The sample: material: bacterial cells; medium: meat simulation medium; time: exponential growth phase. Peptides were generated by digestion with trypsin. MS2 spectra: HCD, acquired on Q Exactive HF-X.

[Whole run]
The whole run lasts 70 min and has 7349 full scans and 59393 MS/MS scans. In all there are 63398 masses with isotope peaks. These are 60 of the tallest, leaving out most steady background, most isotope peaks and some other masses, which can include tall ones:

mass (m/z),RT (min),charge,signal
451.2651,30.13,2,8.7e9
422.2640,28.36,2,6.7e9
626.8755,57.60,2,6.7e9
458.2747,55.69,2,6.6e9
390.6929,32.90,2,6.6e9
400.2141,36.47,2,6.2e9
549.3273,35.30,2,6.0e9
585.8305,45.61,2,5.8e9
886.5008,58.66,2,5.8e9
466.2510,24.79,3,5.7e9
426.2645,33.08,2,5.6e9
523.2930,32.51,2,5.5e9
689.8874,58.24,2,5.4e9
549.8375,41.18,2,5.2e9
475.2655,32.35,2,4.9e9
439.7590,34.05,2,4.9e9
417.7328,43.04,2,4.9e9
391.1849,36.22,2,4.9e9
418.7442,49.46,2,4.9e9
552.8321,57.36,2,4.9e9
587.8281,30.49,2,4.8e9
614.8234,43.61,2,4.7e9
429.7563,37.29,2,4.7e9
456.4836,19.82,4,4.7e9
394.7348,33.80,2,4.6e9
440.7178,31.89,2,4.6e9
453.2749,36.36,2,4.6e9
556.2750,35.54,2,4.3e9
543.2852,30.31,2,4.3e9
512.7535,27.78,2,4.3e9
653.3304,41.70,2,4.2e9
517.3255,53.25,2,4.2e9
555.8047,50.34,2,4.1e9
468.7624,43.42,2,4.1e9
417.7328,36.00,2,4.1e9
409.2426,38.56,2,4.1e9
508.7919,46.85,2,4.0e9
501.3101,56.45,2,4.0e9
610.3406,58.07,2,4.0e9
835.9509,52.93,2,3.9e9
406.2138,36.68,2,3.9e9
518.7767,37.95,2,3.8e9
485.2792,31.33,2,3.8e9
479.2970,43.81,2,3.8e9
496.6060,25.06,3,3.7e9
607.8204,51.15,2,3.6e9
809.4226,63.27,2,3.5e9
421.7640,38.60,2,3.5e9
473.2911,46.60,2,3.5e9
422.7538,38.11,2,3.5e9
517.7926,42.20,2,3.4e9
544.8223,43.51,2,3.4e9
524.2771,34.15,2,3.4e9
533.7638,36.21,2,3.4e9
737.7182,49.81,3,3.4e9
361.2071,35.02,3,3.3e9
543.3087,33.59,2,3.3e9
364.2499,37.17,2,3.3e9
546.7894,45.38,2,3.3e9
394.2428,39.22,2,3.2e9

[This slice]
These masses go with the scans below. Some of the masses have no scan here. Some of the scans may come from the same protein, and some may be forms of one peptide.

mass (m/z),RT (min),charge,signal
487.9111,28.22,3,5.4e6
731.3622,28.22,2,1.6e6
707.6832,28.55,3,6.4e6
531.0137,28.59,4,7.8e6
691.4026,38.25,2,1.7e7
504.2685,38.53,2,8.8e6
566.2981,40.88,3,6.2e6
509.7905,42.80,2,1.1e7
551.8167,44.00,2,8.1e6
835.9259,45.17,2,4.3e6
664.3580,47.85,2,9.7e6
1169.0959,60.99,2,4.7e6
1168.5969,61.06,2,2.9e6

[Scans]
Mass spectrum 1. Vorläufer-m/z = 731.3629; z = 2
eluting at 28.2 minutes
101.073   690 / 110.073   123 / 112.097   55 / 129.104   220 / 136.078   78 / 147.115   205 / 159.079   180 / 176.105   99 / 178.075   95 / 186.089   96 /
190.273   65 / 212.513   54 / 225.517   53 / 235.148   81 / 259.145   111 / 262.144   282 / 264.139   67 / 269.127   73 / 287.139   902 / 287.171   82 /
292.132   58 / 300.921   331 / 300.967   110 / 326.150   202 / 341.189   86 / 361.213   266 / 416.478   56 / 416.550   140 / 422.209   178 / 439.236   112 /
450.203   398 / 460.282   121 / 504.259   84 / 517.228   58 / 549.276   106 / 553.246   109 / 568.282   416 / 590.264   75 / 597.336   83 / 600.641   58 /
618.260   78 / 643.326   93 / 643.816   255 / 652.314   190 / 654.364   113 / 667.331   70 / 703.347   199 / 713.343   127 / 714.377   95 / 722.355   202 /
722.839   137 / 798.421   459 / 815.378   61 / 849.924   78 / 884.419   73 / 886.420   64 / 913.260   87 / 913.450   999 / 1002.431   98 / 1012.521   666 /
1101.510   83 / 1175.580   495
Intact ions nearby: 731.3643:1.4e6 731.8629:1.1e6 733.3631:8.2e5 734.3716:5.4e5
Peak identities:
y1 +K: 147.115
y2 +D: 262.144
y3 +V: 361.213
y4 +V: 460.282
y5 +H: 597.336
y6 +G: 654.364
y8 +GS: 798.421
y9 +D: 913.450
y10 +V: 1012.521
y11 +Y: 1175.580
b2 +TG: 159.079
b3 +Q: 287.139
b4 +Y: 450.203
b5 +V: 549.276
b10: 1002.431
b11 +V: 1101.510
y1-H2O: 129.104
y12-H2O++: 643.326
y12-NH3++: 643.816
b3-H2O: 269.127
a3: 259.145
a4: 422.209
precursor-H2O++: 722.355
precursor-NH3++: 722.839
int. GQ: 186.089
int. QY-CO: 264.139
int. QY: 292.132
Q immonium: 101.073
H immonium: 110.073
Y immonium: 136.078
Proposed peptide: TGQYVDGSGHVVDK
Confidence: secure
Protein: PASTA domain-containing protein (KIJ12_08555, A0A9Q3SZ38)

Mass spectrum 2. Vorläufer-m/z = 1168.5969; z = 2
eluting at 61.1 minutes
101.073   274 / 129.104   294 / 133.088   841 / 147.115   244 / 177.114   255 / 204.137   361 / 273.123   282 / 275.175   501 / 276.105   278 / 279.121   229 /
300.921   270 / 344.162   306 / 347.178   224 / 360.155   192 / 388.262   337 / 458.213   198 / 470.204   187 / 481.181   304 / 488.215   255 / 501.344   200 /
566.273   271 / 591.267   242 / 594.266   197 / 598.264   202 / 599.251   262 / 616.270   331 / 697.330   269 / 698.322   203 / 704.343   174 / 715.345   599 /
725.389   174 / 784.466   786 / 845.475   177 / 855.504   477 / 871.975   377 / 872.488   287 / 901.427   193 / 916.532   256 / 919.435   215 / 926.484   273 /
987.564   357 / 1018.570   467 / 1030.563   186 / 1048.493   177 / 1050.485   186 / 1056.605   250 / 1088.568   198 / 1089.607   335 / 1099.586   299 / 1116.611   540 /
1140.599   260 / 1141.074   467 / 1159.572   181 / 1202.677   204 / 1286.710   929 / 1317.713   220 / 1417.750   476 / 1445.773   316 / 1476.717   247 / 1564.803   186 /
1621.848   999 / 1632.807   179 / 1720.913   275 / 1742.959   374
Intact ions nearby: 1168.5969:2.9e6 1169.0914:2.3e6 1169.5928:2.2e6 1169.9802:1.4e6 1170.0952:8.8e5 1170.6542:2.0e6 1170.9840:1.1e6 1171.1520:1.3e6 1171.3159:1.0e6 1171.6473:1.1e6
Peak identities:
y1 +K: 147.115
y2 +G: 204.137
y3 +A: 275.175
y4 +L: 388.262
y5 +L: 501.344
y8 +ENT: 845.475
y9 +A: 916.532
y10 +A: 987.564
y11 +E: 1116.611
y13 +GI: 1286.710
y14 +M: 1417.750
y15 +F: 1564.803
y16 +G: 1621.848
y17 +V: 1720.913
b3 +SGQ: 273.123
b4 +S: 360.155
b5 +Q: 488.215
b6 +Q: 616.270
b7 +V: 715.345
b9 +GF: 919.435
b10 +M: 1050.485
y1-H2O: 129.104
y11-NH3: 1099.586
b5-H2O: 470.204
b6-H2O: 598.264
b6-NH3: 599.251
b7-H2O: 697.330
b7-NH3: 698.322
b9-H2O: 901.427
int. QSQ: 344.162
Q immonium: 101.073
Proposed peptide: SGQSQQVGFMGIEAAENTLLAGK
Confidence: secure
Protein: PASTA domain-containing protein (KIJ12_08555, A0A9Q3SZ38)
Probably mixed in: FMSDLPTVQDLAYAPEAQVLK (2+), giving b2 279.121, b4 481.181, b5 594.266, y7 784.466, y8 855.504, y9 1018.570, y10 1089.607, y12 1317.713, y13 1445.773, y16 1742.959

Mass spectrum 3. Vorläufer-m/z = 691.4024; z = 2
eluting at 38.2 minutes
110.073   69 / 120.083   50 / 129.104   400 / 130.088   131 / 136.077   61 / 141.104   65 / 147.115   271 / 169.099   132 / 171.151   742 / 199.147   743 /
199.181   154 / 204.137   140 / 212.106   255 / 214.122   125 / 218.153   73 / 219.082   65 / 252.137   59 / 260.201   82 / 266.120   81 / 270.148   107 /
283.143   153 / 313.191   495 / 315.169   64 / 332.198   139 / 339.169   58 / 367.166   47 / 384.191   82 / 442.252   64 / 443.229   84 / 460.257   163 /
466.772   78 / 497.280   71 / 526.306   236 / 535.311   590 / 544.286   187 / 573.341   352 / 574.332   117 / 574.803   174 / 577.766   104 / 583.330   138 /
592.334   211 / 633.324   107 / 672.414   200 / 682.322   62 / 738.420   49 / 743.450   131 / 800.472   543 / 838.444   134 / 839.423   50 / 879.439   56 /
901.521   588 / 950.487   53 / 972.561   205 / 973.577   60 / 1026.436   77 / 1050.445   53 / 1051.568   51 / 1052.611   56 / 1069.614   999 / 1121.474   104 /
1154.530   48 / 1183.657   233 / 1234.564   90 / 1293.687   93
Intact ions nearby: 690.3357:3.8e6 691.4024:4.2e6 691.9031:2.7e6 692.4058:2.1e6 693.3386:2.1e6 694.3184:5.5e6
Peak identities:
y1 +K: 147.115
y2 +G: 204.137
y3 +Q: 332.198
y4 +Q: 460.257
y5 +L: 573.341
y6 +V: 672.414
y7 +A: 743.450
y8 +G: 800.472
y9 +T: 901.521
y10 +A: 972.561
y11 +P: 1069.614
y11++: 535.311
y12 +N: 1183.657
y12++: 592.334
b2 +VV: 199.147
b3 +N: 313.191
y1-H2O: 129.104
y1-NH3: 130.088
y3-NH3: 315.169
y4-NH3: 443.229
y11-H2O++: 526.306
y12-H2O++: 583.330
a2: 171.151
int. PA-CO: 141.104
int. PA: 169.099
int. NP: 212.106
int. VN: 214.122
int. PAT-H2O: 252.137
int. PAT: 270.148
int. NPA: 283.143
int. NPAT: 384.191
int. PATGAV: 497.280
Proposed peptide: VVNPATGAVLQQGK
Confidence: secure
Protein: PASTA domain-containing protein (KIJ12_08555, A0A9Q3SZ38)

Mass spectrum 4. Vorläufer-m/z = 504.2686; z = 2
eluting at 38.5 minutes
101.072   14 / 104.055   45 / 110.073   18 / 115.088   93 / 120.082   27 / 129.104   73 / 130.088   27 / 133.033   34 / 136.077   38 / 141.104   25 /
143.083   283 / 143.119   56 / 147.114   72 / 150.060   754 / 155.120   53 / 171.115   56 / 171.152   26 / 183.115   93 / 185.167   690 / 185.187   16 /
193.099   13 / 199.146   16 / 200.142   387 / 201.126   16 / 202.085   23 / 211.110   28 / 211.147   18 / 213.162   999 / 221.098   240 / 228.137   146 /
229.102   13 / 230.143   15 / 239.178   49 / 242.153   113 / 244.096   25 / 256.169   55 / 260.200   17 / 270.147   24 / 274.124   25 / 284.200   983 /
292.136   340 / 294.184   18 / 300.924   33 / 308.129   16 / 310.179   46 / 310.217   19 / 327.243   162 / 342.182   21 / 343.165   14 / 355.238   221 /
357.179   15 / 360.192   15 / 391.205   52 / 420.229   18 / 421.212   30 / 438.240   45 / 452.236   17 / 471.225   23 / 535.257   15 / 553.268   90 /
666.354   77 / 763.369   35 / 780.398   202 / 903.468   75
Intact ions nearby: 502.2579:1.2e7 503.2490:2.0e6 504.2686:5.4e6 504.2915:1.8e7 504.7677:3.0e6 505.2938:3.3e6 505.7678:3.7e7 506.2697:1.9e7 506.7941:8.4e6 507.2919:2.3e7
Peak identities:
y1 +K: 147.114
y2 +Y: 310.179
y3 +Q: 438.240
y4 +D: 553.268
y5 +I: 666.354
y6 +N: 780.398
b2 +NL: 228.137
b3 +N: 342.182
y1-H2O: 129.104
y1-NH3: 130.088
y3-H2O: 420.229
y3-NH3: 421.212
y4-H2O: 535.257
y6-NH3: 763.369
b2-NH3: 211.110
a2: 200.142
Q immonium: 101.072
Y immonium: 136.077
Proposed peptide: NLNIDQYK
Confidence: secure
Protein: PASTA domain-containing protein (KIJ12_08555, A0A9Q3SZ38)

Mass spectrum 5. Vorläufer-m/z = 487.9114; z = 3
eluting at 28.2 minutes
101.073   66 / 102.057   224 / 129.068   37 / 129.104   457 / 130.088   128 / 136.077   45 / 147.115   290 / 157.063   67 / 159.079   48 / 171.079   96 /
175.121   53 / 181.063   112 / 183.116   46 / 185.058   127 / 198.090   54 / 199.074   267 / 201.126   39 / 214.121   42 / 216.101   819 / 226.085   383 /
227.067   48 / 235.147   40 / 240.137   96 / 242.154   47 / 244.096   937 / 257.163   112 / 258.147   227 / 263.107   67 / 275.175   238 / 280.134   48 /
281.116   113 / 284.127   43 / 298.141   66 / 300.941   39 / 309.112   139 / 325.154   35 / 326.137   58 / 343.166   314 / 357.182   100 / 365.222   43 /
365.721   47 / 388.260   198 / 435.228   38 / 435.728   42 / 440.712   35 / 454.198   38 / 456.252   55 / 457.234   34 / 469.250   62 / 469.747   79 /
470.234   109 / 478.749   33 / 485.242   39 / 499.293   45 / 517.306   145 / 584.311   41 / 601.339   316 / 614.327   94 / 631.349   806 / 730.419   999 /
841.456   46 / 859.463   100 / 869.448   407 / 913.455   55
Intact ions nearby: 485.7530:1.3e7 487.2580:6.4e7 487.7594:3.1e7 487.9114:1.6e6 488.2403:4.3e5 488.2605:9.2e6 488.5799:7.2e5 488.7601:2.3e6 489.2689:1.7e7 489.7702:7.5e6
Peak identities:
y1 +K: 147.115
y2 +Q: 275.175
y3 +I: 388.260
y4 +E: 517.306
b2 +EK: 258.147
y1-H2O: 129.104
y1-NH3: 130.088
y2-H2O: 257.163
y4-H2O: 499.293
b2-H2O: 240.137
a1: 102.057
Q immonium: 101.073
Proposed peptide: EKEQETEAEIQK
Confidence: favoured

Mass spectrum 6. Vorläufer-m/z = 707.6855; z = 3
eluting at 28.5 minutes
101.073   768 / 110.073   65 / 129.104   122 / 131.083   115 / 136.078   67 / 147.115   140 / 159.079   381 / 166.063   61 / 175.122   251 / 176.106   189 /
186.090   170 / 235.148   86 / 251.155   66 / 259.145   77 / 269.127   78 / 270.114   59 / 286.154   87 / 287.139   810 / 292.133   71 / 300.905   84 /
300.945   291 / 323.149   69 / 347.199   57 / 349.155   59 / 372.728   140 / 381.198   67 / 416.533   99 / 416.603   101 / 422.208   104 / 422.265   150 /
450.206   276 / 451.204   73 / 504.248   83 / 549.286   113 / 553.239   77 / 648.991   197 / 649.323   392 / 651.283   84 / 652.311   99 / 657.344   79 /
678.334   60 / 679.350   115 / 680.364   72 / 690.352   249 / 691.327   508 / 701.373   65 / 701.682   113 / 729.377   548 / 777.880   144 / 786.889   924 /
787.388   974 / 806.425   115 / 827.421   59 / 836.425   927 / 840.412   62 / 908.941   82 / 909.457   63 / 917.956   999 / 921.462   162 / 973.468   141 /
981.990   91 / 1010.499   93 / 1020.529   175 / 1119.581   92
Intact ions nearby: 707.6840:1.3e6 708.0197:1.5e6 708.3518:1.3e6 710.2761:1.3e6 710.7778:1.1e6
Compared with scan 1, the neutral mass is about 659.32 Da heavier. Recurring here: scan 1's b2, b3, b4 and y1. Shifted by that mass: that scan's y2 to 921.462 (y8 here), y3 to 1020.529 (y9 here), y4 to 1119.581 (y10 here).
Peak identities:
y1 +K: 147.115
y3 +AE: 347.199
y5 +TT: 549.286
y6 +E: 678.334
y7 +K: 806.425
y8 +D: 921.462
y9 +V: 1020.529
y10 +V: 1119.581
y12++ +GH: 657.344
y14++ +GS: 729.377
y15++ +D: 786.889
y16++ +V: 836.425
y17++ +Y: 917.956
y18++ +Q: 981.990
y19++ +G: 1010.499
b2 +TG: 159.079
b3 +Q: 287.139
b4 +Y: 450.206
y1-H2O: 129.104
y15-H2O++: 777.880
y16-H2O++: 827.421
y17-H2O++: 908.941
y17-NH3++: 909.457
y18-NH3++: 973.468
b3-H2O: 269.127
b3-NH3: 270.114
a2: 131.083
a3: 259.145
a4: 422.208
precursor-H2O+++: 701.682
int. GQ: 186.090
int. QY: 292.133
int. GQY: 349.155
Q immonium: 101.073
H immonium: 110.073
Y immonium: 136.078
y15++ iso1: 787.388
Proposed peptide: TGQYVDGSGHVVDKETTAEK
Confidence: secure
Protein: PASTA domain-containing protein (KIJ12_08555, A0A9Q3SZ38)

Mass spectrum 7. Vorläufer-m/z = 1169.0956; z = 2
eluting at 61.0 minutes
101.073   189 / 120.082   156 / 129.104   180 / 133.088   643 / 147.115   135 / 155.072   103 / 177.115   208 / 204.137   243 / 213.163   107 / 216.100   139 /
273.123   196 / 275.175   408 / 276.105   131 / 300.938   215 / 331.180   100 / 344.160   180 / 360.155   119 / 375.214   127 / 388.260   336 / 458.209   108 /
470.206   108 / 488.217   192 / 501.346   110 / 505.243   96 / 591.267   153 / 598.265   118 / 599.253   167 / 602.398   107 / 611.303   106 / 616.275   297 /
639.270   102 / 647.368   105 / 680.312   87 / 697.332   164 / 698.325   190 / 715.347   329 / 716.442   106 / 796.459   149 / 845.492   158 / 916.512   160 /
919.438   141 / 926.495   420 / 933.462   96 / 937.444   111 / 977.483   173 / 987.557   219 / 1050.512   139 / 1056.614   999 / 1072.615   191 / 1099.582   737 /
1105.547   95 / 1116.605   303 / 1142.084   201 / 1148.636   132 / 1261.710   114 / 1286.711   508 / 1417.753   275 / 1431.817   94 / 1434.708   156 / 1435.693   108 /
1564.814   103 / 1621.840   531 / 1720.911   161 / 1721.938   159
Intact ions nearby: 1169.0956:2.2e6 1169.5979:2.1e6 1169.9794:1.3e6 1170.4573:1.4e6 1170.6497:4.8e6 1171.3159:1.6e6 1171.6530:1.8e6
Peak identities:
y1 +K: 147.115
y2 +G: 204.137
y3 +A: 275.175
y4 +L: 388.260
y5 +L: 501.346
y6 +T: 602.398
y7 +N: 716.442
y8 +E: 845.492
y9 +A: 916.512
y10 +A: 987.557
y11 +E: 1116.605
y13 +GI: 1286.711
y14 +M: 1417.753
y15 +F: 1564.814
y16 +G: 1621.840
y17 +V: 1720.911
b3 +SGQ: 273.123
b4 +S: 360.155
b5 +Q: 488.217
b6 +Q: 616.275
b7 +V: 715.347
b9 +GF: 919.438
y1-H2O: 129.104
y11-NH3: 1099.582
b5-H2O: 470.206
b6-H2O: 598.265
b6-NH3: 599.253
b7-H2O: 697.332
b7-NH3: 698.325
int. QS: 216.100
int. QSQ: 344.160
Q immonium: 101.073
F immonium: 120.082
Proposed peptide: SGQSQQVGFMGIEAAENTLLAGK selected as M+1
Confidence: secure
Protein: PASTA domain-containing protein (KIJ12_08555, A0A9Q3SZ38)

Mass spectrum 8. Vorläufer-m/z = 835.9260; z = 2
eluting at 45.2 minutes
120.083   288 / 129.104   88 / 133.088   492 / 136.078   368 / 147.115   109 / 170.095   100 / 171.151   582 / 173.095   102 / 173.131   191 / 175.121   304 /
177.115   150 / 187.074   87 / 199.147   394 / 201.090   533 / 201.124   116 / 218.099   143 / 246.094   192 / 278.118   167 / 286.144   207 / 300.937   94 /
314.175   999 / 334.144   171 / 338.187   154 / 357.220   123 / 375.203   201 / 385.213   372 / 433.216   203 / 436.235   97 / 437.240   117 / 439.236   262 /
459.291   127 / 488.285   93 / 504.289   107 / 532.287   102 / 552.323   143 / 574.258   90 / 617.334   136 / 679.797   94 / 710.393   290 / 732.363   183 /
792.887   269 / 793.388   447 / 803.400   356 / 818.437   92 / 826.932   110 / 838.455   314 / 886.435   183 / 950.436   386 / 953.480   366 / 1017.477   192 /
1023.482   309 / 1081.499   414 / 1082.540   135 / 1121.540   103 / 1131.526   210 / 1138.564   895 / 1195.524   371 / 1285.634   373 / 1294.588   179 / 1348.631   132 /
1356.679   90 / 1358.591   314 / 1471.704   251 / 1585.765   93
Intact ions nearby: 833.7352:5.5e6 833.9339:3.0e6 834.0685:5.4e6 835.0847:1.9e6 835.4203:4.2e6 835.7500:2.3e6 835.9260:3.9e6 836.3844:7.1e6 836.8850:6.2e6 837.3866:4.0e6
Peak identities:
y1 +R: 175.121
y2 +Y: 338.187
y3 +T: 439.236
y4 +L: 552.323
y6 +GT: 710.393
y7 +Q: 838.455
y8 +D: 953.480
y10 +GQ: 1138.564
y11 +F: 1285.634
y12 +A: 1356.679
y13 +D: 1471.704
b2 +VV: 199.147
b3 +D: 314.175
b4 +A: 385.213
b5 +F: 532.287
b10: 1017.477
y10-NH3: 1121.540
a2: 171.151
a4: 357.220
a5: 504.289
int. DA: 187.074
int. VDA: 286.144
int. DAF: 334.144
int. VDAF: 433.216
F immonium: 120.083
Y immonium: 136.078
Proposed peptide: VVDAFGQDQGTLTYR selected as M+1
Confidence: secure
Protein: PASTA domain-containing protein (KIJ12_08555, A0A9Q3SZ38)

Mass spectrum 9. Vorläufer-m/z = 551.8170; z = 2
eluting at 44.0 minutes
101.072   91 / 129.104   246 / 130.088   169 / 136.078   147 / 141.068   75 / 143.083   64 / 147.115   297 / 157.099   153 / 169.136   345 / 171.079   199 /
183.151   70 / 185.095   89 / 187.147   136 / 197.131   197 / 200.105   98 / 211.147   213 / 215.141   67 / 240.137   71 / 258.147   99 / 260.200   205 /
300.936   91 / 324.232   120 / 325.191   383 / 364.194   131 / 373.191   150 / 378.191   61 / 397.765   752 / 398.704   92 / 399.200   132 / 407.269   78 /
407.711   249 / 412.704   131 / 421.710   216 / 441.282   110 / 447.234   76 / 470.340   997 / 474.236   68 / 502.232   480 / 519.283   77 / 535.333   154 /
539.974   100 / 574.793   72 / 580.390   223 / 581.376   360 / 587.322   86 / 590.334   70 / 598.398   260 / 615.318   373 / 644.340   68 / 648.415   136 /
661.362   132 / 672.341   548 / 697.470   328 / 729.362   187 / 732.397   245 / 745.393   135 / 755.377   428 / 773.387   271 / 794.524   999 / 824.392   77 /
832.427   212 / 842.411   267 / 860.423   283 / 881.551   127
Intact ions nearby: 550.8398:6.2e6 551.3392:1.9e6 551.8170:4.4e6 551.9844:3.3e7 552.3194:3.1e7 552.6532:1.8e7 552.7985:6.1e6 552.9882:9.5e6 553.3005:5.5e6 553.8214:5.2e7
Peak identities:
y1 +K: 147.115
y5: 519.283
y7 +AA: 661.362
y8 +A: 732.397
b2 +GV: 157.099
b3 +T: 258.147
y1-NH3: 130.088
b3-H2O: 240.137
a2: 129.104
Proposed peptide: GVTLAAAIDSGK
Confidence: probable
Protein: PASTA domain-containing protein (KIJ12_08555, A0A9Q3SZ38)
Probably mixed in: TRDELGTSPVQPLIK (3+), giving y2 260.200, b3 373.191, y4 470.340, b4 502.232, y5 598.398, b5 615.318, b6 672.341, y6 697.470, b7 773.387, y7 794.524, b8 860.423, y8 881.551

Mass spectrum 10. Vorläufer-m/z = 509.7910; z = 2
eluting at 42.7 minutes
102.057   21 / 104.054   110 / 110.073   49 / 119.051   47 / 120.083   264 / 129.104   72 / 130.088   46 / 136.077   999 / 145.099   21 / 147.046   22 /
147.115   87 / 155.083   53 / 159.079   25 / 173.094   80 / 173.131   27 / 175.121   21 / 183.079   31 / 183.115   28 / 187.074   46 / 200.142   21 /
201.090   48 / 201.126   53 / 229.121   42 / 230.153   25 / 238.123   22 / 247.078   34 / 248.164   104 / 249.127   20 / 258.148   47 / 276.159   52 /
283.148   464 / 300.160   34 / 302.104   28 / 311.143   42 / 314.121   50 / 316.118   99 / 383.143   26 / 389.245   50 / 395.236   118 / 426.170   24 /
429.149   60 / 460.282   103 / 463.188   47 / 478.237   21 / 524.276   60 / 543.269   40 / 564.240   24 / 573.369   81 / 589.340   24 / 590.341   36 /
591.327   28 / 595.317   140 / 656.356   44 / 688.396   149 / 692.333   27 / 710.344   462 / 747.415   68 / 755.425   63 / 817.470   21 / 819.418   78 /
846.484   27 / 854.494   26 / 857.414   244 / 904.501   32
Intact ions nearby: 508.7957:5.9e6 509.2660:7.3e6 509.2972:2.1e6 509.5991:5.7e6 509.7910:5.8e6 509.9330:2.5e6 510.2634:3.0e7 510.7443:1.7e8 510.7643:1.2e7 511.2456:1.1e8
Peak identities:
y1 +K: 147.115
y4 +MEA: 478.237
y5 +L: 591.327
y7 +GV: 747.415
y8 +V: 846.484
b2 +AT: 173.094
y1-H2O: 129.104
y1-NH3: 130.088
y2-H2O: 200.142
y2-NH3: 201.126
b2-H2O: 155.083
a2: 145.099
E immonium: 102.057
M immonium: 104.054
Proposed peptide: ATVGVLMEAK
Confidence: probable
Protein: PASTA domain-containing protein (KIJ12_08555, A0A9Q3SZ38)

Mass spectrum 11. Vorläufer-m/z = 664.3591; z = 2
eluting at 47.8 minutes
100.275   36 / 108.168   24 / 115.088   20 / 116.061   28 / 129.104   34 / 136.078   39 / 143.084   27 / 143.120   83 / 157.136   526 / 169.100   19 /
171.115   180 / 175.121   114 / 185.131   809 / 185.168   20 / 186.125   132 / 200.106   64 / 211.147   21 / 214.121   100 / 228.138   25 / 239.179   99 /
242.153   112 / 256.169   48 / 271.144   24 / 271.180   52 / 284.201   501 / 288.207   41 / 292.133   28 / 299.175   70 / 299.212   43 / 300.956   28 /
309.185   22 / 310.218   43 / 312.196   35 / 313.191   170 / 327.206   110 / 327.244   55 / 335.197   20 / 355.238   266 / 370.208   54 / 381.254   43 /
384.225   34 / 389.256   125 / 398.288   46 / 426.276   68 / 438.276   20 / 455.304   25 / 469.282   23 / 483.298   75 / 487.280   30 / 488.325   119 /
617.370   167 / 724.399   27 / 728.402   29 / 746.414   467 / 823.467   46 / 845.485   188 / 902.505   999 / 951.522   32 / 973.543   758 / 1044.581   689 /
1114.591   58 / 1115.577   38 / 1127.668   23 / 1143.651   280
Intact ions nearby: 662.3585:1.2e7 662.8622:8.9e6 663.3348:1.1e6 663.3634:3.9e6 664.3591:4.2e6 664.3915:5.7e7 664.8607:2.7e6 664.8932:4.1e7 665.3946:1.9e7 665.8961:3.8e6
Peak identities:
y3 +STK: 335.197
y6 +EFI: 724.399
y7 +V: 823.467
y8 +Q: 951.522
y9 +Y: 1114.591
b2 +NV: 214.121
y1-H2O: 129.104
a2: 186.125
Y immonium: 136.078
Proposed peptide: NVYQVEFISTK
Confidence: probable
Protein: PASTA domain-containing protein (KIJ12_08555, A0A9Q3SZ38)

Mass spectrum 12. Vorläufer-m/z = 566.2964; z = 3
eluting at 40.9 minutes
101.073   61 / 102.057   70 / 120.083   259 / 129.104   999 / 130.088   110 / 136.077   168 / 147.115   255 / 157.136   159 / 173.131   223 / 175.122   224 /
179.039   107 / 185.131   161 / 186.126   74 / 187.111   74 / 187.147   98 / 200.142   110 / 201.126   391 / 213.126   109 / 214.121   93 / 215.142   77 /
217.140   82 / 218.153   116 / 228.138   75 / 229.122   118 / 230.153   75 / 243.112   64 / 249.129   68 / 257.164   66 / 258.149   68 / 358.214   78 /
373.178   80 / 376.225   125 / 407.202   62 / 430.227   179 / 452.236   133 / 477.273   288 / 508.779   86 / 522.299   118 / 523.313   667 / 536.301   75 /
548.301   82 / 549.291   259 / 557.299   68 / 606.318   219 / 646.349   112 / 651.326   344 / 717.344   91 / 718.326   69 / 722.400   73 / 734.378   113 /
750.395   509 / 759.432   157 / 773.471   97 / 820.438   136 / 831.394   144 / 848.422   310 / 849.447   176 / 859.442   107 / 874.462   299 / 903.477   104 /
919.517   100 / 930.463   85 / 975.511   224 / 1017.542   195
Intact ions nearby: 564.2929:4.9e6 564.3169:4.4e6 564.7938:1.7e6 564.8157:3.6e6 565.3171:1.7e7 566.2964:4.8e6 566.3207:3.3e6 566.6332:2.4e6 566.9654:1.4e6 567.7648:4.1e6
Peak identities:
y1 +K: 147.115
y2 +A: 218.153
y4 +GT: 376.225
y5 +T: 477.273
y6 +E: 606.318
y7 +Q: 734.378
y8 +N: 848.422
b4: 536.301
b5 +D: 651.326
b6 +V: 750.395
y1-H2O: 129.104
y1-NH3: 130.088
y2-H2O: 200.142
y2-NH3: 201.126
y4-H2O: 358.214
y7-NH3: 717.344
y8-NH3: 831.394
y9-NH3: 930.463
a6: 722.400
Q immonium: 101.073
E immonium: 102.057
Y immonium: 136.077
Proposed peptide: KYMIDVVNQETGTAK
Confidence: secure
Protein: PASTA domain-containing protein (KIJ12_08555, A0A9Q3SZ38)

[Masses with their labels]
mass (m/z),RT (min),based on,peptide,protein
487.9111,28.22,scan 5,EKEQETEAEIQK (uncertain),-
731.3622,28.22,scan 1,TGQYVDGSGHVVDK,PASTA domain-containing protein (A0A9Q3SZ38)
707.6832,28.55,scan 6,TGQYVDGSGHVVDKETTAEK,PASTA domain-containing protein (A0A9Q3SZ38)
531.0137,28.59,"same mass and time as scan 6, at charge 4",TGQYVDGSGHVVDKETTAEK,PASTA domain-containing protein (A0A9Q3SZ38)
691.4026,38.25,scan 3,VVNPATGAVLQQGK,PASTA domain-containing protein (A0A9Q3SZ38)
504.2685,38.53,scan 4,NLNIDQYK,PASTA domain-containing protein (A0A9Q3SZ38)
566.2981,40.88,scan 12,KYMIDVVNQETGTAK,PASTA domain-containing protein (A0A9Q3SZ38)
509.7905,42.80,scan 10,ATVGVLMEAK,PASTA domain-containing protein (A0A9Q3SZ38)
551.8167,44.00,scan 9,GVTLAAAIDSGK,PASTA domain-containing protein (A0A9Q3SZ38)
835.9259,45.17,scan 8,VVDAFGQDQGTLTYR selected as M+1,PASTA domain-containing protein (A0A9Q3SZ38)
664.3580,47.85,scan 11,NVYQVEFISTK,PASTA domain-containing protein (A0A9Q3SZ38)
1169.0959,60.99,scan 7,SGQSQQVGFMGIEAAENTLLAGK selected as M+1,PASTA domain-containing protein (A0A9Q3SZ38)
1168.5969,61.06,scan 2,SGQSQQVGFMGIEAAENTLLAGK,PASTA domain-containing protein (A0A9Q3SZ38)

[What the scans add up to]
- Scans 1, 2, 3, 4, 6, 7, 8, 9, 10, 11 and 12: 10 peptides of PASTA domain-containing protein (KIJ12_08555, A0A9Q3SZ38). These scans cover residues 106-125, 144-154, 160-167, 208-230, 282-291, 333-344, 363-377, 471-484 and 502-516 of its 726 residues.